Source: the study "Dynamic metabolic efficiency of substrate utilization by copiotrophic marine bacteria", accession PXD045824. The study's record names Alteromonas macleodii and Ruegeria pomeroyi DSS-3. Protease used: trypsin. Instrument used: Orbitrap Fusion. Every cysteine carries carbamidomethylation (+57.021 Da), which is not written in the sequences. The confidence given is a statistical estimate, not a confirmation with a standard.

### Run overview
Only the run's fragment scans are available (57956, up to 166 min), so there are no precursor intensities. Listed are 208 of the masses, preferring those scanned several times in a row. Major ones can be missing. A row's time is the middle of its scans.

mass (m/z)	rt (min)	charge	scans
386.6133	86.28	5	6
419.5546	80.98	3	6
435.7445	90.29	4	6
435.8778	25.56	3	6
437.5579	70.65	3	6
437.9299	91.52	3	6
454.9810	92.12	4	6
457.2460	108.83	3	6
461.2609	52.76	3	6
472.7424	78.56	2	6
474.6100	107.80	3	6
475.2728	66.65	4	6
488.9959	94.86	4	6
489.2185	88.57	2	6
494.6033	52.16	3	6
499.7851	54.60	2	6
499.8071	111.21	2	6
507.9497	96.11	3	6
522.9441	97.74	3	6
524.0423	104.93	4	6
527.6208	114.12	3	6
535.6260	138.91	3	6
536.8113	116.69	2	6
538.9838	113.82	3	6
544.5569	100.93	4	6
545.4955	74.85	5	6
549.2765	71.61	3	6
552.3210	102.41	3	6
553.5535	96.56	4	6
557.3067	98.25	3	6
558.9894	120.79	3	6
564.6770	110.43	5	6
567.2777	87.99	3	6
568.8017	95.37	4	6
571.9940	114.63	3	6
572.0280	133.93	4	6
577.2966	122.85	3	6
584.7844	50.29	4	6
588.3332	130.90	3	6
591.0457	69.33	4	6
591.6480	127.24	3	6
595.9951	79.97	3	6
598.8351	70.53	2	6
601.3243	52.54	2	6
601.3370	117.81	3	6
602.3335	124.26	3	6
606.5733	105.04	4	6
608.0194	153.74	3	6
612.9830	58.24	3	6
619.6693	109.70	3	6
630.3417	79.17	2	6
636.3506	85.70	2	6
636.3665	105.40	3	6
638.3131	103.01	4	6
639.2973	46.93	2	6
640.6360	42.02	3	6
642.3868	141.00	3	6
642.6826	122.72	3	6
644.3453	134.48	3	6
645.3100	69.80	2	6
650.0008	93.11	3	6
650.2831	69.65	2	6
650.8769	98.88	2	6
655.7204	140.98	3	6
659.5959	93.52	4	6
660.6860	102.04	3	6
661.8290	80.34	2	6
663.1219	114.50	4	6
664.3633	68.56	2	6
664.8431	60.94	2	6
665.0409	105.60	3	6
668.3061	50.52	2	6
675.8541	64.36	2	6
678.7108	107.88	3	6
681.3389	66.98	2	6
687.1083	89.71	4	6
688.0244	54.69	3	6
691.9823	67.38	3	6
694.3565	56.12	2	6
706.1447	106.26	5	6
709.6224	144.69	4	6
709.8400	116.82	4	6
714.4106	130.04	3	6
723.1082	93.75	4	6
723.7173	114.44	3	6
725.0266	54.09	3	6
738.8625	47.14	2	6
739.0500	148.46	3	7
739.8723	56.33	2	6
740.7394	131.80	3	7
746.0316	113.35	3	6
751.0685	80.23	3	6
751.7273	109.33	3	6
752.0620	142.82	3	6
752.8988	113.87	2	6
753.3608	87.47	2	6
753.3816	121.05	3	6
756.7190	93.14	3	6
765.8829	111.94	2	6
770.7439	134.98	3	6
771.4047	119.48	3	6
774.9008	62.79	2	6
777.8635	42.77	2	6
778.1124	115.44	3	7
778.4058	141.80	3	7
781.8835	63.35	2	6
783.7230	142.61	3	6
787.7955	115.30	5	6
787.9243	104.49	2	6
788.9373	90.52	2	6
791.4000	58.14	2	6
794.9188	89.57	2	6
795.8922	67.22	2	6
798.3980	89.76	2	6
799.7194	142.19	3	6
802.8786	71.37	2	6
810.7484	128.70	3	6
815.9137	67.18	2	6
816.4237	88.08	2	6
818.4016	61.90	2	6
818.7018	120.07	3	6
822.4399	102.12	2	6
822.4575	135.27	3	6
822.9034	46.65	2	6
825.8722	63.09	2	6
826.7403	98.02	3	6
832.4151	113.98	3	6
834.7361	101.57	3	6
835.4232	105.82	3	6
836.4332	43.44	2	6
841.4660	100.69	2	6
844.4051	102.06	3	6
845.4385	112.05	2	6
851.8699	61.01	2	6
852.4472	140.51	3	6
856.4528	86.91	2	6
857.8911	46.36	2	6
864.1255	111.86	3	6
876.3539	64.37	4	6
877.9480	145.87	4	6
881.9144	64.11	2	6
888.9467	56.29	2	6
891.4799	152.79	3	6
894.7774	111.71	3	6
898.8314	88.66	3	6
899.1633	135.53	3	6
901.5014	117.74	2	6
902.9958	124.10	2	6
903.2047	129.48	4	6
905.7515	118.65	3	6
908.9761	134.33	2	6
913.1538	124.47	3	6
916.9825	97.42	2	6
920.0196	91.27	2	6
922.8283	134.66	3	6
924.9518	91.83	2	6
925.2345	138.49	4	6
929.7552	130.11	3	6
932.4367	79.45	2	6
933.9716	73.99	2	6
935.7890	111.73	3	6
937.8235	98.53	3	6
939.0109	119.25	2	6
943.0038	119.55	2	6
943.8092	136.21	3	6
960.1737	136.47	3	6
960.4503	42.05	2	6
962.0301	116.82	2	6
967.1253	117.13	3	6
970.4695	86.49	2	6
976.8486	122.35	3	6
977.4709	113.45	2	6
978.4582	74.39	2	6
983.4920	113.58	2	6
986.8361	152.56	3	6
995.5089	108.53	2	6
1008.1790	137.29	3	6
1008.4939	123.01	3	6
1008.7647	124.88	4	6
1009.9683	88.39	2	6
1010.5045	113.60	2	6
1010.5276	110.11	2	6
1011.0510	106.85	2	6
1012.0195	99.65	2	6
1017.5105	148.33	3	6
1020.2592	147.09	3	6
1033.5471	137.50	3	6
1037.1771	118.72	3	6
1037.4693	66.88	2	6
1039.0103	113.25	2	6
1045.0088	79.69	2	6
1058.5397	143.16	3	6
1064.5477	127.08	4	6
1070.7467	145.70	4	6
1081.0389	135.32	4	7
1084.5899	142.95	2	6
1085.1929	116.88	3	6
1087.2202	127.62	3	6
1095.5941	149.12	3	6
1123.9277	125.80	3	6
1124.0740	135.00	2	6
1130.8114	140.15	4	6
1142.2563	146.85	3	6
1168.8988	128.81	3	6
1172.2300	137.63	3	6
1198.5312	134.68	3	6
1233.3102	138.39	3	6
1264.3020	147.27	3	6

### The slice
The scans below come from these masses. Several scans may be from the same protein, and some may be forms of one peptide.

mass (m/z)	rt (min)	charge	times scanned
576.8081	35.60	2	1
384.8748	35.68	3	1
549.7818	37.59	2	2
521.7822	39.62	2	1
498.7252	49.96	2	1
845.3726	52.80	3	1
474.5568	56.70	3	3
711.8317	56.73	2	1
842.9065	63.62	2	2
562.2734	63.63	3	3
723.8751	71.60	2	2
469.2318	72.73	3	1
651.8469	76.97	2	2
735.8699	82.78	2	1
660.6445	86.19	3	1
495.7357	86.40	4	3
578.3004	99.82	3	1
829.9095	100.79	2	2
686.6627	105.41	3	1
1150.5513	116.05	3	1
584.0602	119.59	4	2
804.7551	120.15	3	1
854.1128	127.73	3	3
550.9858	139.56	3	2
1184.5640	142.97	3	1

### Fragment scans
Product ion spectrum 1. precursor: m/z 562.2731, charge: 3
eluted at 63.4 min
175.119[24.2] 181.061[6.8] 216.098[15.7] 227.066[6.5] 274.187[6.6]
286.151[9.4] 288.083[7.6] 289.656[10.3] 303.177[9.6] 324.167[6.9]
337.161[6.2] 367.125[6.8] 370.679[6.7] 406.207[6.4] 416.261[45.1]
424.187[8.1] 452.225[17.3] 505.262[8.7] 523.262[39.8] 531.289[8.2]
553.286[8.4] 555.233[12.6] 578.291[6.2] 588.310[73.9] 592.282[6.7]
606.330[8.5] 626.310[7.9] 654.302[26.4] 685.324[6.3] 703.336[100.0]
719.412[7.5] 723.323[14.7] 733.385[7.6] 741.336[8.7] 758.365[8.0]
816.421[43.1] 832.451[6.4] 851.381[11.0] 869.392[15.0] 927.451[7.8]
Candidate peptides:
1. VSHGAAMSQLDGDLQR - very high, 99%
Source protein: WHEP-TRS domain-containing protein (SPO1866, Q5LSA2)
Peaks accounted for: y1 (175.119); int SQ (216.098); y2-NH3 (286.151); int DGD (288.083); y2 (303.177); b3 (324.167); int HGAA (337.161); y3 (416.261); b5 (452.225); b6 (523.262); y4 (531.289); y5 (588.310); a7 (626.310); b7 (654.302); y6-H2O (685.324); y6 (703.336); b8-H2O (723.323); b8 (741.336); y7 (816.421); b9-H2O (851.381); b9 (869.392); y8-NH3 (927.451)

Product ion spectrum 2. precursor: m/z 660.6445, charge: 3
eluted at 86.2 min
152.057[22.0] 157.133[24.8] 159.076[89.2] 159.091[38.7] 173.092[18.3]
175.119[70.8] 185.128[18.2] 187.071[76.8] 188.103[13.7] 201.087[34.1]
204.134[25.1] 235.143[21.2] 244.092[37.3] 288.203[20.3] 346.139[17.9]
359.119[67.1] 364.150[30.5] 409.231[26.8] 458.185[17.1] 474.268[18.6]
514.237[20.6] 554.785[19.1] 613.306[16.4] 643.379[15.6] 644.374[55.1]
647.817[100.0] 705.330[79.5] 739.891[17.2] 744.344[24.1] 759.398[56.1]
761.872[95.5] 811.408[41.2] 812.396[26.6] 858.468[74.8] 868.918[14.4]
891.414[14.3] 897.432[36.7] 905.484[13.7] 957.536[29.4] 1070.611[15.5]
Candidate peptides:
1. DAGDVIDGEWEEVRPHR - very high, 99%
Source protein: FxsA (fxsA, Q5LLN5)
Peaks accounted for: a2 (159.076); immonium W (159.091); y1 (175.119); b2 (187.071); b3 (244.092); b4 (359.119); y3 (409.231); b5 (458.185); y8^2 (554.785); y10^2 (647.817); y11^2 (705.330); y12^2 (761.872); y13^2 (811.408); y14^2 (868.918); y15^2 (897.432)

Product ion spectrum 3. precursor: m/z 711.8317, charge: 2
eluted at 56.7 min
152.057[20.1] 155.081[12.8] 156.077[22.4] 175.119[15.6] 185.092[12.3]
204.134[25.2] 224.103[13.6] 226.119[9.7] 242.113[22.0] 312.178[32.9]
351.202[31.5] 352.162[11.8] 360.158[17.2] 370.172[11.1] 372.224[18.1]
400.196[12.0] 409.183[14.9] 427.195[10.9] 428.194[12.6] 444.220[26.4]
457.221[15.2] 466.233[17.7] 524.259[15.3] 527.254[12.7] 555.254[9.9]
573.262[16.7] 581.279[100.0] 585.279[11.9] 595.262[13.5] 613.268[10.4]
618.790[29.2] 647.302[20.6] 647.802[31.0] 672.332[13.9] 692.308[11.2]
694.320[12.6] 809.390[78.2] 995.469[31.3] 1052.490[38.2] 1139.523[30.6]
Candidate peptides:
1. GAGPSGWVEGPDRH via the M+1 peak - very high, 99%
Source protein: FxsA (fxsA, Q5LLN5)
Peaks accounted for: int GP (155.081); y1 (156.077); int PS (185.092); int GPS-H2O (224.103); int AGP (226.119); int GPS (242.113); y2 (312.178); b5-H2O (352.162); b5 (370.172); b6-H2O (409.183); b6 (427.195); int PSGW (428.194); y4 (524.259); y5 (581.279); a7 (585.279); b7-H2O (595.262); b7 (613.268); y11^2 (618.790); y12^2 (647.302); y12^2 iso1 (647.802); y6-H2O (692.308); y7 (809.390); y9 (1052.490); y10 (1139.523)

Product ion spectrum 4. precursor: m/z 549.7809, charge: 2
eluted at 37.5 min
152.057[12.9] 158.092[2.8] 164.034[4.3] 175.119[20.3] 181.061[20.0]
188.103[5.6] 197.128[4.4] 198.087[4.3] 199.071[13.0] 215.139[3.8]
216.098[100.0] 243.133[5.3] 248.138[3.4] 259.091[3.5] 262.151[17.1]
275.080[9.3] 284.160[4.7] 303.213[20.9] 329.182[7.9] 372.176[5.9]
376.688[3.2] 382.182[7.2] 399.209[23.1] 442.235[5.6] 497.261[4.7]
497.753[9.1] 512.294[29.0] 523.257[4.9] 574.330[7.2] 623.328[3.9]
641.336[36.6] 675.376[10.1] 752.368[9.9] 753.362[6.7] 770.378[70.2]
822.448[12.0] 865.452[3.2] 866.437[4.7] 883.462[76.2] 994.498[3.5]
Candidate peptides:
1. SQIEELHSR - very high, 99%
Source protein: WHEP-TRS domain-containing protein (SPO1866, Q5LSA2)
Peaks accounted for: y1-NH3 (158.092); y1 (175.119); a2 (188.103); b2-H2O (198.087); b2-NH3 (199.071); int IE-CO (215.139); b2 (216.098); int IE (243.133); y4-NH3^2 (248.138); int EE (259.091); y2 (262.151); b3 (329.182); int IEE (372.176); y6-H2O^2 (376.688); y3-NH3 (382.182); y3 (399.209); y7^2 (442.235); y8-H2O^2 (497.261); y8-NH3^2 (497.753); y4 (512.294); y5-H2O (623.328); y5 (641.336); y6-H2O (752.368); y6 (770.378); y7-H2O (865.452); y7-NH3 (866.437); y7 (883.462); y8-NH3 (994.498)

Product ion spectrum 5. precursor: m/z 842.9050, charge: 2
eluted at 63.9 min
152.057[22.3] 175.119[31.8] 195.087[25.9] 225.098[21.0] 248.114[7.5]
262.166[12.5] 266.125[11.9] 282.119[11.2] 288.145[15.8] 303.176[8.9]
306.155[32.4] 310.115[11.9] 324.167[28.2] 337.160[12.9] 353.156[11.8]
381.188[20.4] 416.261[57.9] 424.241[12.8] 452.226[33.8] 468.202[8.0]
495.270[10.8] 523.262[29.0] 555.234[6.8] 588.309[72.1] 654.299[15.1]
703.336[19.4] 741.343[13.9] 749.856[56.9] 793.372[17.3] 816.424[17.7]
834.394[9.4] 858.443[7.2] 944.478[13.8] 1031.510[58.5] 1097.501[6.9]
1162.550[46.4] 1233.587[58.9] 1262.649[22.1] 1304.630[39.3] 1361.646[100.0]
Same neutral mass as scan 1, in a different charge state. Shared peaks include that scan's b6, b7, y1, y2, y3, y5, y6 and y7.
Candidate peptides:
1. VSHGAAMSQLDGDLQR - very high, 99%
Source protein: WHEP-TRS domain-containing protein (SPO1866, Q5LSA2)
Peaks accounted for: y1 (175.119); int HG (195.087); int SH (225.098); int HGA (266.125); int SHG (282.119); y2 (303.176); b3-H2O (306.155); b3 (324.167); int HGAA (337.160); int SHGA (353.156); b4 (381.188); y3 (416.261); b5 (452.226); a6 (495.270); b6 (523.262); y5 (588.309); b7 (654.299); y6 (703.336); y14^2 (749.856); y15^2 (793.372); y7 (816.424); precursor-NH3^2 (834.394); y8 (944.478); y9 (1031.510); b11 (1097.501); y10 (1162.550); y11 (1233.587); y12 (1304.630); y13 (1361.646)

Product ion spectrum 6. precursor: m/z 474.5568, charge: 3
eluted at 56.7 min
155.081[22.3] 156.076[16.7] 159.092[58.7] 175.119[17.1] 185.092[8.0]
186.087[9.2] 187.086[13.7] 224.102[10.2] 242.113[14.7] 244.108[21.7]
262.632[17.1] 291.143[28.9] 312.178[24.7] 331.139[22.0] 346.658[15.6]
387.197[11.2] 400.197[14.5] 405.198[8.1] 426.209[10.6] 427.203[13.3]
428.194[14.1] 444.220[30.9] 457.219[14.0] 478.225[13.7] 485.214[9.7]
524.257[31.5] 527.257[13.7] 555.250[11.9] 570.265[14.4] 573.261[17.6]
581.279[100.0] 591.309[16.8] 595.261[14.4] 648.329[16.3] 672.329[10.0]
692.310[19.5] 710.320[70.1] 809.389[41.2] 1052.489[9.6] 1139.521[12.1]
Candidate peptides:
1. GAGPSGWVEGPDRH - very high, 99%
Source protein: FxsA (fxsA, Q5LLN5)
Peaks accounted for: int GP (155.081); y1 (156.076); immonium W (159.092); int PS (185.092); b3 (186.087); int GPS-H2O (224.102); int GPS (242.113); int GW (244.108); y4^2 (262.632); y5^2 (291.143); y2 (312.178); int SGW (331.139); y6-H2O^2 (346.658); y7^2 (405.198); int GPDR (426.209); y3 (427.203); int PSGW (428.194); y4 (524.257); int PSGWV (527.257); y10^2 (570.265); y5 (581.279); b7-H2O (595.261); y6-H2O (692.310); y6 (710.320); y7 (809.389); y9 (1052.489); y10 (1139.521)

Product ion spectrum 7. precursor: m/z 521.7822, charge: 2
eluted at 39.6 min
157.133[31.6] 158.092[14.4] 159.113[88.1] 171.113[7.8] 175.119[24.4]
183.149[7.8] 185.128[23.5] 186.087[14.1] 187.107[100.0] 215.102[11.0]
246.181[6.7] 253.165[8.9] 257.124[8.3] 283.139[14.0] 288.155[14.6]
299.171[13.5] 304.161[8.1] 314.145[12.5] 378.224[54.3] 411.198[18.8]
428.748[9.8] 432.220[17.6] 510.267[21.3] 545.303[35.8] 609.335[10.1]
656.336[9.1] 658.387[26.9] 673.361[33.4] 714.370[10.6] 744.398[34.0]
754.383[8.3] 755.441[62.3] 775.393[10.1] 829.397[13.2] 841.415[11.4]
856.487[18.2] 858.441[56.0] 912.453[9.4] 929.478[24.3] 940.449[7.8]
Candidate peptides:
1. LANAQLQER - high, 90%
Source protein: WHEP-TRS domain-containing protein (SPO1866, Q5LSA2)
Peaks accounted for: a2 (157.133); y1-NH3 (158.092); y1 (175.119); b2 (185.128); int ANA (257.124); b3 (299.171); y2 (304.161); int NAQ (314.145); y3 (432.220); y4 (545.303); y5-NH3 (656.336); y5 (673.361); y6 (744.398); y7-NH3 (841.415); y7 (858.441); y8-NH3 (912.453); y8 (929.478)
Likely also present: SVTPGQQVVK (2+, m/z 521.80): b2 (187.107); y2 (246.181); b3 (288.155); y6 (658.387); y7 (755.441); y8 (856.487)

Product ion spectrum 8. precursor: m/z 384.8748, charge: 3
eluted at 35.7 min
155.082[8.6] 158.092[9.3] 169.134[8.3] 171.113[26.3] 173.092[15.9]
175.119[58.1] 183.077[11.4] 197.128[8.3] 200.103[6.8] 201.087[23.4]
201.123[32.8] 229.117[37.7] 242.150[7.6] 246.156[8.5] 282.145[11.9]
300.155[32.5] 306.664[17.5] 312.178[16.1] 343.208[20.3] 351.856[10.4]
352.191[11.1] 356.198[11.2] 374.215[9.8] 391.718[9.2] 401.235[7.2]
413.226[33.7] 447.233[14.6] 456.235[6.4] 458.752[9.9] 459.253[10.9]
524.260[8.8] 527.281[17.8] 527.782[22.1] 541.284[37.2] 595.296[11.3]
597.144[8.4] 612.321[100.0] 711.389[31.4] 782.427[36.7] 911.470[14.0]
Candidate peptides:
1. AAVEAVAQTHR - very high, 99%
Source protein: Hydrolase, haloacid delahogenase-like family (SPO3657, Q5LMA6)
Peaks accounted for: y1-NH3 (158.092); int AV (171.113); int EA-CO (173.092); y1 (175.119); int EA-H2O (183.077); int AQ (200.103); int EA (201.087); int VE-CO (201.123); int VE (229.117); b3 (242.150); int AVE-H2O (282.145); int AVE (300.155); y5^2 (306.664); y2 (312.178); y6^2 (356.198); y7^2 (391.718); y3 (413.226); y8-H2O^2 (447.233); y8^2 (456.235); y4-NH3 (524.260); y4 (541.284); y5-NH3 (595.296); y5 (612.321); y6 (711.389); y7 (782.427); y8 (911.470)

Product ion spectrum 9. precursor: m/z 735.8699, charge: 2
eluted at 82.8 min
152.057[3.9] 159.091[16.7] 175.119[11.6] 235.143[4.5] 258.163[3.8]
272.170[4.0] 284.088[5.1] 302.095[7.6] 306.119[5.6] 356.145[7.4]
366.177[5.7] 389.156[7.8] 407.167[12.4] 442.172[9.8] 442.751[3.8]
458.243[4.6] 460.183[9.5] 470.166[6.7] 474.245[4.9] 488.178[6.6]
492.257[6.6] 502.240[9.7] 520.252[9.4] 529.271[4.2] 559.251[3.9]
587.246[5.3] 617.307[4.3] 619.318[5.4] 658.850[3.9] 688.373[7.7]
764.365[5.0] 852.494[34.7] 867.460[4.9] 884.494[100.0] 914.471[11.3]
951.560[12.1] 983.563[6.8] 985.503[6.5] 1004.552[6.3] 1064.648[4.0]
Candidate peptides:
1. EGDWVPVASGQGLR - high, 90%
Source protein: DNA-binding protein, putative (SPO3313, Q5LN99)
Peaks accounted for: immonium W (159.091); y1 (175.119); b3-H2O (284.088); b3 (302.095); y9^2 (442.751); a4 (460.183); b4-H2O (470.166); b4 (488.178); a5 (559.251); b5 (587.246); y7 (688.373); y9-NH3 (867.460); y9 (884.494); y10 (983.563)

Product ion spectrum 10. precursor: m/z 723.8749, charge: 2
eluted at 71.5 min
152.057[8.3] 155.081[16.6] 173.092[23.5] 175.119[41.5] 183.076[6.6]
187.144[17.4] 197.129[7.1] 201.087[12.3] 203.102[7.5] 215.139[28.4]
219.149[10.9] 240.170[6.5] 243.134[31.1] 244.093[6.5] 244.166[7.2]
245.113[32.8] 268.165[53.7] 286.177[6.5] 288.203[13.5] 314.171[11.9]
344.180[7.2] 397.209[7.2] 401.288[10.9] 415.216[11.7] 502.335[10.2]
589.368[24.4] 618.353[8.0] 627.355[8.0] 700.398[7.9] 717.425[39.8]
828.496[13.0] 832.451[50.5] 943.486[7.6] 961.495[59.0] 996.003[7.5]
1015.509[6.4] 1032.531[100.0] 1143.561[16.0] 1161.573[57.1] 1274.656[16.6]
Candidate peptides:
1. ATLEAEDQSTLLR - very high, 99%
Source protein: WHEP-TRS domain-containing protein (SPO1866, Q5LSA2)
Peaks accounted for: b2-H2O (155.081); b2 (173.092); y1 (175.119); int EA-H2O (183.076); int TL-CO (187.144); int TL-H2O (197.129); int EA (201.087); int TL (215.139); int LE (243.134); int DQ (244.093); b3-H2O (268.165); b3 (286.177); y2 (288.203); int LEA (314.171); int TLE (344.180); b4-H2O (397.209); y3 (401.288); b4 (415.216); y4 (502.335); y5 (589.368); y6-NH3 (700.398); y6 (717.425); y7 (832.451); y8-H2O (943.486); y8 (961.495); y9-NH3 (1015.509); y9 (1032.531); y10-H2O (1143.561); y10 (1161.573); y11 (1274.656)

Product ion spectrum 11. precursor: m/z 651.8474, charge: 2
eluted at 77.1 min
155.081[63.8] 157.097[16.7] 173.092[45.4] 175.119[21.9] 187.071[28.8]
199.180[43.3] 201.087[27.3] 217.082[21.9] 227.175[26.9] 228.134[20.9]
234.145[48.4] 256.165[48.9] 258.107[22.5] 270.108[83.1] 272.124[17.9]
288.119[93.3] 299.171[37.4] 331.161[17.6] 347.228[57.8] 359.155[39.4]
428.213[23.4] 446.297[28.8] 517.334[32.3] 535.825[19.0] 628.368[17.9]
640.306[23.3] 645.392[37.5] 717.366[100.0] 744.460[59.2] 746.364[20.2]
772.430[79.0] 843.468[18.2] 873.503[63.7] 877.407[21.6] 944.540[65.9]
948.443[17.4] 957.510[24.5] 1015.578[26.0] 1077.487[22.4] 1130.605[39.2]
Candidate peptides:
1. ATDAAEVQAVLSK - very high, 99%
Source protein: WHEP-TRS domain-containing protein (SPO1866, Q5LSA2)
Peaks accounted for: b2-H2O (155.081); b2 (173.092); int DA (187.071); int AE (201.087); int TD (217.082); int VQ (228.134); y2 (234.145); int DAA (258.107); b3-H2O (270.108); int AAE (272.124); b3 (288.119); int VQA (299.171); a4 (331.161); y3 (347.228); b4 (359.155); int AEVQ (428.213); y4 (446.297); y5 (517.334); y6-NH3 (628.368); y6 (645.392); y7 (744.460); y8 (873.503); y9 (944.540); y10 (1015.578); y11 (1130.605)
Likely also present: ILEAMAEAEAAGK (2+, m/z 652.33): b2 (227.175); y8 (746.364); y9 (877.407); y10 (948.443); y11 (1077.487)

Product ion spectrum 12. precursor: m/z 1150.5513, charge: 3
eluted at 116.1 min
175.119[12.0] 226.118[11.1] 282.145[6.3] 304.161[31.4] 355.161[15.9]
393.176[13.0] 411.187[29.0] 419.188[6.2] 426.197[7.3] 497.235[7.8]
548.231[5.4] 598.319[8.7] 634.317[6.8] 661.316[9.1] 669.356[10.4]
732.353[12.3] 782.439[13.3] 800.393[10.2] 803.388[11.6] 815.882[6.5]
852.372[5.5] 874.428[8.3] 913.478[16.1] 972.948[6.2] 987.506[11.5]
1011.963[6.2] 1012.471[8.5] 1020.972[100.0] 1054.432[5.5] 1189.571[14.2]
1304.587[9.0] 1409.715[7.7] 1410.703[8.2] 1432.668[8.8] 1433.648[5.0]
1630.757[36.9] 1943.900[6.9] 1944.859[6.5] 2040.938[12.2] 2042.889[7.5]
Candidate peptides:
1. IGAGVEALAMPQEAAPPSEPTGADSDLAAALEDER - very high, 98%
Source protein: WHEP-TRS domain-containing protein (SPO1866, Q5LSA2)
Peaks accounted for: y1 (175.119); int PQ (226.118); int PPS (282.145); y2 (304.161); int PQE (355.161); int PPSE (411.187); y3 (419.188); int PQEA (426.197); int PQEAA (497.235); y4 (548.231); b7 (598.319); y5 (661.316); y6 (732.353); b9 (782.439); y7 (803.388); y16^2 (815.882); y8 (874.428); b10 (913.478); y9 (987.506); y20-H2O^2 (1011.963); y20-NH3^2 (1012.471); y20^2 (1020.972); y11 (1189.571); y12 (1304.587); b15 (1409.715); y14 (1432.668); y16 (1630.757); y19 (1943.900); y20 (2040.938)

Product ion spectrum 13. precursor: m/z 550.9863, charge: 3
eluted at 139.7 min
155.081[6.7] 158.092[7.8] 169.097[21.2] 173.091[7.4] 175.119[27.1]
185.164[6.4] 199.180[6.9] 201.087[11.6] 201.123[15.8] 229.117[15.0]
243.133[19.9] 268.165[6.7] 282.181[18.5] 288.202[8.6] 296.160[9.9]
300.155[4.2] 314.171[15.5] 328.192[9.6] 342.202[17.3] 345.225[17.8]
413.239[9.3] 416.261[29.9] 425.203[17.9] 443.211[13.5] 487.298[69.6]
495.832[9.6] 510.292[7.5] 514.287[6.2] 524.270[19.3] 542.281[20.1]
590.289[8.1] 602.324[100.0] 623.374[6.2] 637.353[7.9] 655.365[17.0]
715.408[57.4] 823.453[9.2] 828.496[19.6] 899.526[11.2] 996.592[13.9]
Candidate peptides:
1. EALEVLPAILDAAGIR - low, 50%
2. EALEVLPALLDAAGIR - low, 50%
The sequence fits with Ile and with Leu.
Source protein: Hydrolase, putative (SPO3698, Q5LM66)
Fragments explained for the first candidate: y1-NH3 (158.092); int PA (169.097); a2 (173.091); y1 (175.119); b2 (201.087); int EV-CO (201.123); int EV (229.117); int LE (243.133); int LPA (282.181); y2 (288.202); b3-H2O (296.160); int LDA (300.155); b3 (314.171); int LEV (342.202); y3 (345.225); int ALEV (413.239); y4 (416.261); b4-H2O (425.203); b4 (443.211); y5 (487.298); int PAILD (510.292); a5 (514.287); b5-H2O (524.270); b5 (542.281); y6 (602.324); b6-H2O (637.353); b6 (655.365); y7 (715.408); b8 (823.453); y8 (828.496); y9 (899.526)

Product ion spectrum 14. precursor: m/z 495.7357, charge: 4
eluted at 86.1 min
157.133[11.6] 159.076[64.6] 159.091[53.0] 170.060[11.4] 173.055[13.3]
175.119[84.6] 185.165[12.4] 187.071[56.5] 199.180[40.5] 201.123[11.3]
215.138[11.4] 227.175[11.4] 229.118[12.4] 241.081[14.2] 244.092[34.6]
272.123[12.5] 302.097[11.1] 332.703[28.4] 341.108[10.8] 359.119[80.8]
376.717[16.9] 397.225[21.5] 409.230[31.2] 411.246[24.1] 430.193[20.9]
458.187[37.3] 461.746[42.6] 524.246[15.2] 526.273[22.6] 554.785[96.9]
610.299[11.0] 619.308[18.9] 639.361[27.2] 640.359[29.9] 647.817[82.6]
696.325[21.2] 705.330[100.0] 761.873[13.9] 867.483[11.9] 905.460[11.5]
The same neutral mass as scan 2, at another charge and at about the same time. Shared peaks include scan 2's b4, b5, y1, y3, y8^2, y10^2, y11^2 and y12^2.
Candidate peptides:
1. DAGDVIDGEWEEVRPHR - very high, 99%
Source protein: FxsA (fxsA, Q5LLN5)
Peaks accounted for: a2 (159.076); immonium W (159.091); int GD (173.055); y1 (175.119); b2 (187.071); int ID-CO (201.123); int ID (229.118); b3 (244.092); int GDV (272.123); int DGE (302.097); y5^2 (332.703); b4-H2O (341.108); b4 (359.119); y6^2 (397.225); y3 (409.230); a5 (430.193); b5 (458.187); y7^2 (461.746); y8^2 (554.785); y9-H2O^2 (610.299); y9^2 (619.308); y10^2 (647.817); y11-H2O^2 (696.325); y11^2 (705.330); y12^2 (761.873); y7-NH3 (905.460)

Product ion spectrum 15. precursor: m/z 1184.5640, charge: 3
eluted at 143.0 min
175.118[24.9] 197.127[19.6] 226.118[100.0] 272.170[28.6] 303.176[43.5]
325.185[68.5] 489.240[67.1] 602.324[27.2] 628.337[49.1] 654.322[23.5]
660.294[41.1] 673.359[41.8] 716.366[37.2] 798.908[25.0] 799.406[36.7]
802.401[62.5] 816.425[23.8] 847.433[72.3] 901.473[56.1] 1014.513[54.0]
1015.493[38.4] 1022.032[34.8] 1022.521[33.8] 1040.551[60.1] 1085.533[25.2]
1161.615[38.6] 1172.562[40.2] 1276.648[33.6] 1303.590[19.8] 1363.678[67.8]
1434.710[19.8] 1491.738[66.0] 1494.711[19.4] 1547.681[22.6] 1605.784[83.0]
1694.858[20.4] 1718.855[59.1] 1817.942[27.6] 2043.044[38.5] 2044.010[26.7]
Candidate peptides: no confident match

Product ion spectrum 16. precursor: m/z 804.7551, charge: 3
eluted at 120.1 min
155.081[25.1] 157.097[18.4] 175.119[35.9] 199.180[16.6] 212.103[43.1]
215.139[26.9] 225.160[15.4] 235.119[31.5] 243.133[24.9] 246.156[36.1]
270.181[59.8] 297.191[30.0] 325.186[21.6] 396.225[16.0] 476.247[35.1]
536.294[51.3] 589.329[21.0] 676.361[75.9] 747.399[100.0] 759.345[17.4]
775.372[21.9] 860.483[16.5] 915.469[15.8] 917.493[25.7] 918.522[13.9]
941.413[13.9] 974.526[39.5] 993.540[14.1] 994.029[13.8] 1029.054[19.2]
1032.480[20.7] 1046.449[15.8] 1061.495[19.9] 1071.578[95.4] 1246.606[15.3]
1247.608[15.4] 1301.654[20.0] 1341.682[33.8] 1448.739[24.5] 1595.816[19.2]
Candidate peptides:
1. GVILEAPHFFTEPGGLASITEAR - very high, 99%
Source protein: Hydrolase, putative (SPO3698, Q5LM66)
Peaks accounted for: int PG (155.081); b2 (157.097); y1 (175.119); int PGG (212.103); int IT (215.139); int PH (235.119); int LE (243.133); y2 (246.156); b3 (270.181); int PGGL (325.186); int PGGLA (396.225); y4 (476.247); y11^2 (536.294); y5 (589.329); y6 (676.361); y7 (747.399); int PHFFTE (759.345); y8 (860.483); y17^2 (915.469); y10 (974.526); y11 (1071.578); b12 (1341.682); y14 (1448.739); y15 (1595.816)

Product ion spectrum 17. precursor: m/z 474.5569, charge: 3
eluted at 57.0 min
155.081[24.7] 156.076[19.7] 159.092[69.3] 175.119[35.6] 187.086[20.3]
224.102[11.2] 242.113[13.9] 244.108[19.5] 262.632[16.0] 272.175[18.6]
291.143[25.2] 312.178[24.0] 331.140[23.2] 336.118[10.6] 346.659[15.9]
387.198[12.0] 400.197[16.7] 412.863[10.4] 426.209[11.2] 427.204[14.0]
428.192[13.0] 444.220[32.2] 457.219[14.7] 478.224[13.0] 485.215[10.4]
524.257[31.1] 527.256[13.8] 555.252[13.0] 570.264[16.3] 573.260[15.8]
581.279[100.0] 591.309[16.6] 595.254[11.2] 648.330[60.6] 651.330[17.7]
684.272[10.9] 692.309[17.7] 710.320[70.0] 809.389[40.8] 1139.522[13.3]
The same precursor as scan 6 and at about the same time. Recurring here: that scan's y4, y4^2, y5, y5^2, y6, y7, y10 and y10^2.
Candidate peptides:
1. GAGPSGWVEGPDRH - very high, 99%
Source protein: FxsA (fxsA, Q5LLN5)
Peaks accounted for: int GP (155.081); y1 (156.076); immonium W (159.092); int GPS-H2O (224.102); int GPS (242.113); int GW (244.108); y4^2 (262.632); y5^2 (291.143); y2 (312.178); int SGW (331.140); y6-H2O^2 (346.659); y11^3 (412.863); int GPDR (426.209); y3 (427.204); int PSGW (428.192); y4 (524.257); int PSGWV (527.256); y10^2 (570.264); y5 (581.279); y6-H2O (692.309); y6 (710.320); y7 (809.389); y10 (1139.522)

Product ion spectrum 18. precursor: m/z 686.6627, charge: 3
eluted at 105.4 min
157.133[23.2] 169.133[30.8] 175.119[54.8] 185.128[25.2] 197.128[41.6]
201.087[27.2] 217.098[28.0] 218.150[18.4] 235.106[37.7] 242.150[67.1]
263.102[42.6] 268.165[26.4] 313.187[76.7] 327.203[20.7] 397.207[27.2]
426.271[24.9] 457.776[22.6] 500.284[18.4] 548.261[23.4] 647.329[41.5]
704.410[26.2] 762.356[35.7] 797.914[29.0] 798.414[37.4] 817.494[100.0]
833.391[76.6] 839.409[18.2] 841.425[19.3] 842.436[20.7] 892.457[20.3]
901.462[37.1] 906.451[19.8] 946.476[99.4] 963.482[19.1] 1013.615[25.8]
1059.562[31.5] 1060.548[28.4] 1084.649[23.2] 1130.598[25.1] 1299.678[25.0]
Candidate peptides: no reliable match

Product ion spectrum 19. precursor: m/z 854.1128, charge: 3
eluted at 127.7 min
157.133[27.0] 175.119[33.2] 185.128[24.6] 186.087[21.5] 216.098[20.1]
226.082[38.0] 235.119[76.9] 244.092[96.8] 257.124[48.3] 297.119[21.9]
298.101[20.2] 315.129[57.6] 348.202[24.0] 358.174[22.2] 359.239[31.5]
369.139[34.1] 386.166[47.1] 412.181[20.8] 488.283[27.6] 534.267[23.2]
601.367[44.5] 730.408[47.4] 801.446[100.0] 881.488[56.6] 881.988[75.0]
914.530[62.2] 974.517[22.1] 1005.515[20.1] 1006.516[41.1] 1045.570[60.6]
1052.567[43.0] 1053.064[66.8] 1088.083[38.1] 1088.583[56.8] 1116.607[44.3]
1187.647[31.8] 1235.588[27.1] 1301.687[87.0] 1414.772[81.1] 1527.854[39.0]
Candidate peptides:
1. AANEAGVGEPHLINAAMLAELEALR - very high, 99%
Source protein: WHEP-TRS domain-containing protein (SPO1866, Q5LSA2)
Peaks accounted for: int LA-CO (157.133); y1 (175.119); int LA (185.128); int AN (186.087); int NE-CO (216.098); int NE-H2O (226.082); int PH (235.119); int NE (244.092); b3 (257.124); int ANE-H2O (297.119); int ANE (315.129); int PHL (348.202); a4 (358.174); y3 (359.239); b4-NH3 (369.139); b4 (386.166); y4 (488.283); y5 (601.367); y6 (730.408); y7 (801.446); y16^2 (881.488); y16^2 iso1 (881.988); y8 (914.530); y18^2 (974.517); y9 (1045.570); y20^2 (1052.567); y20^2 iso1 (1053.064); y21^2 (1088.083); y21^2 iso1 (1088.583); y10 (1116.607); y11 (1187.647); y12 (1301.687); y13 (1414.772); y14 (1527.854)

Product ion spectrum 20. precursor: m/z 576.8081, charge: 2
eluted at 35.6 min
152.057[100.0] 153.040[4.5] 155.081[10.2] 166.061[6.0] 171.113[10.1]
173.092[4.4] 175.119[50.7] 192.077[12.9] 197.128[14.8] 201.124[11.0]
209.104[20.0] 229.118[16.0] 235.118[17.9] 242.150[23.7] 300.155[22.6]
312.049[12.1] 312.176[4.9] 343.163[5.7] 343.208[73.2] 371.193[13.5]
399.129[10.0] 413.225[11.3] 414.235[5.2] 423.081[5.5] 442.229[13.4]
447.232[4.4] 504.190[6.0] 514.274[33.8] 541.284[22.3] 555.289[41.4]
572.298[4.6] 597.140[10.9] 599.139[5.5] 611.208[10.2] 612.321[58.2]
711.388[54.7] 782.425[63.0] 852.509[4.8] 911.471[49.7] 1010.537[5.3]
Same neutral mass as scan 8, at another charge and at about the same time. Recurring here: that scan's y1, y2, y3, y4, y5, y6, y7 and y8.
Candidate peptides:
1. AAVEAVAQTHR - very high, 99%
Source protein: Hydrolase, haloacid delahogenase-like family (SPO3657, Q5LMA6)
Peaks accounted for: int AV (171.113); y1 (175.119); int VE-CO (201.124); int VE (229.118); b3 (242.150); int AVE (300.155); y2 (312.176); b4 (371.193); y3 (413.225); a5 (414.235); b5 (442.229); y8-H2O^2 (447.232); y4 (541.284); y5 (612.321); y6 (711.388); y7 (782.425); y8 (911.471); y9 (1010.537)

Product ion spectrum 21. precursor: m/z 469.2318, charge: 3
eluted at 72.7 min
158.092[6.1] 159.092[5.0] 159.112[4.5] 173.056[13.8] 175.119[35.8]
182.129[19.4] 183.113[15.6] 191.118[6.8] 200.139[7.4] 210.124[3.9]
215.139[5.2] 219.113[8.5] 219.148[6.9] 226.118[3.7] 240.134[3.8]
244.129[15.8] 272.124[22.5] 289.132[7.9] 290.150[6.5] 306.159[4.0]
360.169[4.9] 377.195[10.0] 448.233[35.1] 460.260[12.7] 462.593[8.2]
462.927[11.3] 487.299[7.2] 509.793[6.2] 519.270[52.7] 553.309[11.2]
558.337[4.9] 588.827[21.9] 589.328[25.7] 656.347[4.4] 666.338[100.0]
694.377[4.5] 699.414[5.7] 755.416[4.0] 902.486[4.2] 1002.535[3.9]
Candidate peptides:
1. MDWSANPADKLR via the M+2 peak - low, 45%
Source protein: Hydrolase, putative (SPO3698, Q5LM66), if the peptide is right
Peaks accounted for: y1-NH3 (158.092); immonium W (159.092); y1 (175.119); y3-NH3^2 (200.139); y6 (699.414)

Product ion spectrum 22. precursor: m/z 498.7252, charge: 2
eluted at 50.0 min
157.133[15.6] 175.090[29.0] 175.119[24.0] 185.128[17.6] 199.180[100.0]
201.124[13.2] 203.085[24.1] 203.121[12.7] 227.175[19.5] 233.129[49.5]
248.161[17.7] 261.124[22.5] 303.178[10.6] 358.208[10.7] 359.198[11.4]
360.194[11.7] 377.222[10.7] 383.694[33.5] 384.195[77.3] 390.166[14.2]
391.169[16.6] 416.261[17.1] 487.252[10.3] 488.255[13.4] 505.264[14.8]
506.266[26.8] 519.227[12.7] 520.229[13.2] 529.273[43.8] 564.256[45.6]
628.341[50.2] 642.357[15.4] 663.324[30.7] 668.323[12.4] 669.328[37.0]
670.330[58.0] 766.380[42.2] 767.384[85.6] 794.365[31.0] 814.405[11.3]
Candidate peptides:
1. AMMVGNSMR - very high, 99%
Source protein: Hydrolase, haloacid delahogenase-like family (SPO3657, Q5LMA6)
Peaks accounted for: a2 (175.090); y1 (175.119); b2 (203.085); y5 (564.256); y6 (663.324); y7 (794.365)

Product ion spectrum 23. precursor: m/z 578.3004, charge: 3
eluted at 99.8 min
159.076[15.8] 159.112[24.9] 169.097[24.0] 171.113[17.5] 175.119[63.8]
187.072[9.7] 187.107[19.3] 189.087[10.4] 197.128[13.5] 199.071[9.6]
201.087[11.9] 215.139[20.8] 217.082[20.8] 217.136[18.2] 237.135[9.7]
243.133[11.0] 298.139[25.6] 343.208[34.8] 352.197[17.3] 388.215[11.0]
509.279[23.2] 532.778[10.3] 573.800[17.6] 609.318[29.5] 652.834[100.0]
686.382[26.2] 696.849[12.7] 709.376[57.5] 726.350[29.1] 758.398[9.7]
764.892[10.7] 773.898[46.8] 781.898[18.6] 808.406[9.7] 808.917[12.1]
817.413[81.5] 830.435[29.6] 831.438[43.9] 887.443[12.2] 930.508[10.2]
Candidate peptides:
1. VSELSAELEMLRAER - very high, 99%
Source protein: WHEP-TRS domain-containing protein (SPO1866, Q5LSA2)
Peaks accounted for: int SA (159.076); a2 (159.112); b2-H2O (169.097); y1 (175.119); b2 (187.107); int SE-CO (189.087); int SE-H2O (199.071); int AE (201.087); int EL-CO (215.139); int SE (217.082); int EL (243.133); b3-H2O (298.139); y6^2 (388.215); y8^2 (509.279); y9^2 (573.800); y10^2 (609.318); y11^2 (652.834); y12^2 (709.376); y6-NH3 (758.398); y13-H2O^2 (764.892); y13^2 (773.898); y14-H2O^2 (808.406); y14^2 (817.413); y7-NH3 (887.443)

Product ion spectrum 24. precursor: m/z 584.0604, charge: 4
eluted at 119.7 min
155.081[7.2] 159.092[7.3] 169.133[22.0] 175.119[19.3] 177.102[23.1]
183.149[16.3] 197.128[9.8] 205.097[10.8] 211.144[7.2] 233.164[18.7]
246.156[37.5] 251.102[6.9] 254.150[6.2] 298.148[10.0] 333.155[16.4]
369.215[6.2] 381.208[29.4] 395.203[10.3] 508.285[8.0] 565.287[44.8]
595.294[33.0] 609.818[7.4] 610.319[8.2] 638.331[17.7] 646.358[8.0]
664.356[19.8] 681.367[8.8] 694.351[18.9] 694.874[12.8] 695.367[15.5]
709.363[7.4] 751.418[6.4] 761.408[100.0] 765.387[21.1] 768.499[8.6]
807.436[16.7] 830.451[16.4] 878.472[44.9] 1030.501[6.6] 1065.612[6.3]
Candidate peptides:
1. GFQMPLSALLGPAALRDPHDAR - high, 90%
Source protein: DNA-binding protein, putative (SPO3313, Q5LN99)
Peaks accounted for: y1 (175.119); a2 (177.102); b2 (205.097); y2 (246.156); y5^2 (298.148); b3 (333.155); int PLSA (369.215); y5 (595.294); y11^2 (609.818); y11^2 iso1 (610.319); y12^2 (638.331); y13^2 (694.874); y14^2 (751.418); y16^2 (830.451); y17-NH3^2 (878.472)
Likely also present: ISGHIADLAIPVGFWR (3+, m/z 584.66): b4 (395.203); b5 (508.285); y4 (565.287); y5 (664.356); b7 (694.351); y6 (761.408); b8 (807.436)

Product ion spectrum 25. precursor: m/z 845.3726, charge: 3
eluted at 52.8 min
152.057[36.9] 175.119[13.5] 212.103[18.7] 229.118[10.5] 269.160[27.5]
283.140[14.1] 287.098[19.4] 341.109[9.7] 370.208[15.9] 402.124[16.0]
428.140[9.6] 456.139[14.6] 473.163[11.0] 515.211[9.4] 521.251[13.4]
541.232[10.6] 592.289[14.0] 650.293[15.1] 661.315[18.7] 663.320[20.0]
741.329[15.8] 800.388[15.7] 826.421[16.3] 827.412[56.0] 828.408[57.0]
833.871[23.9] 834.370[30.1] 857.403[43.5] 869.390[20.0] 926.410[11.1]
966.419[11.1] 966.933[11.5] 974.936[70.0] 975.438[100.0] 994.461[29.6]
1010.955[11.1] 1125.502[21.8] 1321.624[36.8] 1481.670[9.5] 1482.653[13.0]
Candidate peptides: no peptide assigned

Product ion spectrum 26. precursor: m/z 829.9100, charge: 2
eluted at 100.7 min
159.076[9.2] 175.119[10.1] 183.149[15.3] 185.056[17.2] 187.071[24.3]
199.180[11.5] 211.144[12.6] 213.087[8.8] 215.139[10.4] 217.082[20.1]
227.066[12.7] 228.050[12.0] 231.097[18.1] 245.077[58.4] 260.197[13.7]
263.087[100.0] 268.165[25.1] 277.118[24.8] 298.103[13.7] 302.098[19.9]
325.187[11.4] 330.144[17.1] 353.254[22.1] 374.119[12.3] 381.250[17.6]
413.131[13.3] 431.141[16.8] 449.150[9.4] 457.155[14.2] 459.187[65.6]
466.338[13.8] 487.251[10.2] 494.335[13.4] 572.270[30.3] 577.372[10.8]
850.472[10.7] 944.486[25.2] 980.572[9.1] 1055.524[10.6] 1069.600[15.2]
Candidate peptides:
1. LGPLLTSANLTEGEDE - high, 90%
Source protein: WHEP-TRS domain-containing protein (SPO1866, Q5LSA2)
Peaks accounted for: y2-H2O (245.077); y2 (263.087); b3 (268.165); int GED (302.098); a4 (353.254); y3-H2O (374.119); b4 (381.250); y4-H2O (431.141); y4 (449.150); a5 (466.338); b5 (494.335); b6-H2O (577.372); b9-NH3 (850.472); b10 (980.572)

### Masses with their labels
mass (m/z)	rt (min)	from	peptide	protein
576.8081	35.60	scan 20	AAVEAVAQTHR	Hydrolase, haloacid delahogenase-like family (Q5LMA6)
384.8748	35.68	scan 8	AAVEAVAQTHR	Hydrolase, haloacid delahogenase-like family (Q5LMA6)
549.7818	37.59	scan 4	SQIEELHSR	WHEP-TRS domain-containing protein (Q5LSA2)
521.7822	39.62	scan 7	LANAQLQER	WHEP-TRS domain-containing protein (Q5LSA2)
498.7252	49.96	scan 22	AMMVGNSMR	Hydrolase, haloacid delahogenase-like family (Q5LMA6)
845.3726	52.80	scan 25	unknown	-
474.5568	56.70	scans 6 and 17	GAGPSGWVEGPDRH	fxsA
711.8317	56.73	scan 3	GAGPSGWVEGPDRH via the M+1 peak	fxsA
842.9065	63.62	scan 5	VSHGAAMSQLDGDLQR	WHEP-TRS domain-containing protein (Q5LSA2)
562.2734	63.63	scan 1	VSHGAAMSQLDGDLQR	WHEP-TRS domain-containing protein (Q5LSA2)
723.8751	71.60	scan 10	ATLEAEDQSTLLR	WHEP-TRS domain-containing protein (Q5LSA2)
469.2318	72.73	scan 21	MDWSANPADKLR via the M+2 peak (only a guess)	Hydrolase, putative (Q5LM66), if the peptide is right
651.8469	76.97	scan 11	ATDAAEVQAVLSK	WHEP-TRS domain-containing protein (Q5LSA2)
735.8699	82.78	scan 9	EGDWVPVASGQGLR	DNA-binding protein, putative (Q5LN99)
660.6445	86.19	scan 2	DAGDVIDGEWEEVRPHR	fxsA
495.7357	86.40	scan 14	DAGDVIDGEWEEVRPHR	fxsA
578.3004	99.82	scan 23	VSELSAELEMLRAER	WHEP-TRS domain-containing protein (Q5LSA2)
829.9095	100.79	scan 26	LGPLLTSANLTEGEDE	WHEP-TRS domain-containing protein (Q5LSA2)
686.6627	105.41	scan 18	unknown	-
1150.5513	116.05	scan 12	IGAGVEALAMPQEAAPPSEPTGADSDLAAALEDER	WHEP-TRS domain-containing protein (Q5LSA2)
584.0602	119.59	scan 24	GFQMPLSALLGPAALRDPHDAR	DNA-binding protein, putative (Q5LN99)
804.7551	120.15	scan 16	GVILEAPHFFTEPGGLASITEAR	Hydrolase, putative (Q5LM66)
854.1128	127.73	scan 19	AANEAGVGEPHLINAAMLAELEALR	WHEP-TRS domain-containing protein (Q5LSA2)
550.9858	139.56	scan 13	EALEVLPAILDAAGIR (I or L uncertain)	Hydrolase, putative (Q5LM66)
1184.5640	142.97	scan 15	unknown	-

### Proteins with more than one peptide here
- Scans 1, 4, 5, 7, 10, 11, 12, 19, 23 and 26: 9 peptides of WHEP-TRS domain-containing protein (SPO1866, Q5LSA2). These scans cover residues 2-10, 18-61, 122-134, 190-220, 237-261 and 265-293 of its 293 residues.
- Scans 2, 3, 6, 14 and 17: 2 peptides of FxsA (fxsA, Q5LLN5). These scans cover residues 131-147 and 150-163 of its 163 residues.
- Scans 8, 20 and 22: 2 peptides of Hydrolase, haloacid delahogenase-like family (SPO3657, Q5LMA6). These scans cover residues 118-128 and 181-189 of its 242 residues.
- Scans 9 and 24: 2 peptides of DNA-binding protein, putative (SPO3313, Q5LN99). These scans cover residues 56-77 and 140-153 of its 189 residues.
- Scans 13 and 16: 2 peptides of Hydrolase, putative (SPO3698, Q5LM66). These scans cover residues 87-102 and 130-152 of its 271 residues. Scan 21 may belong here too.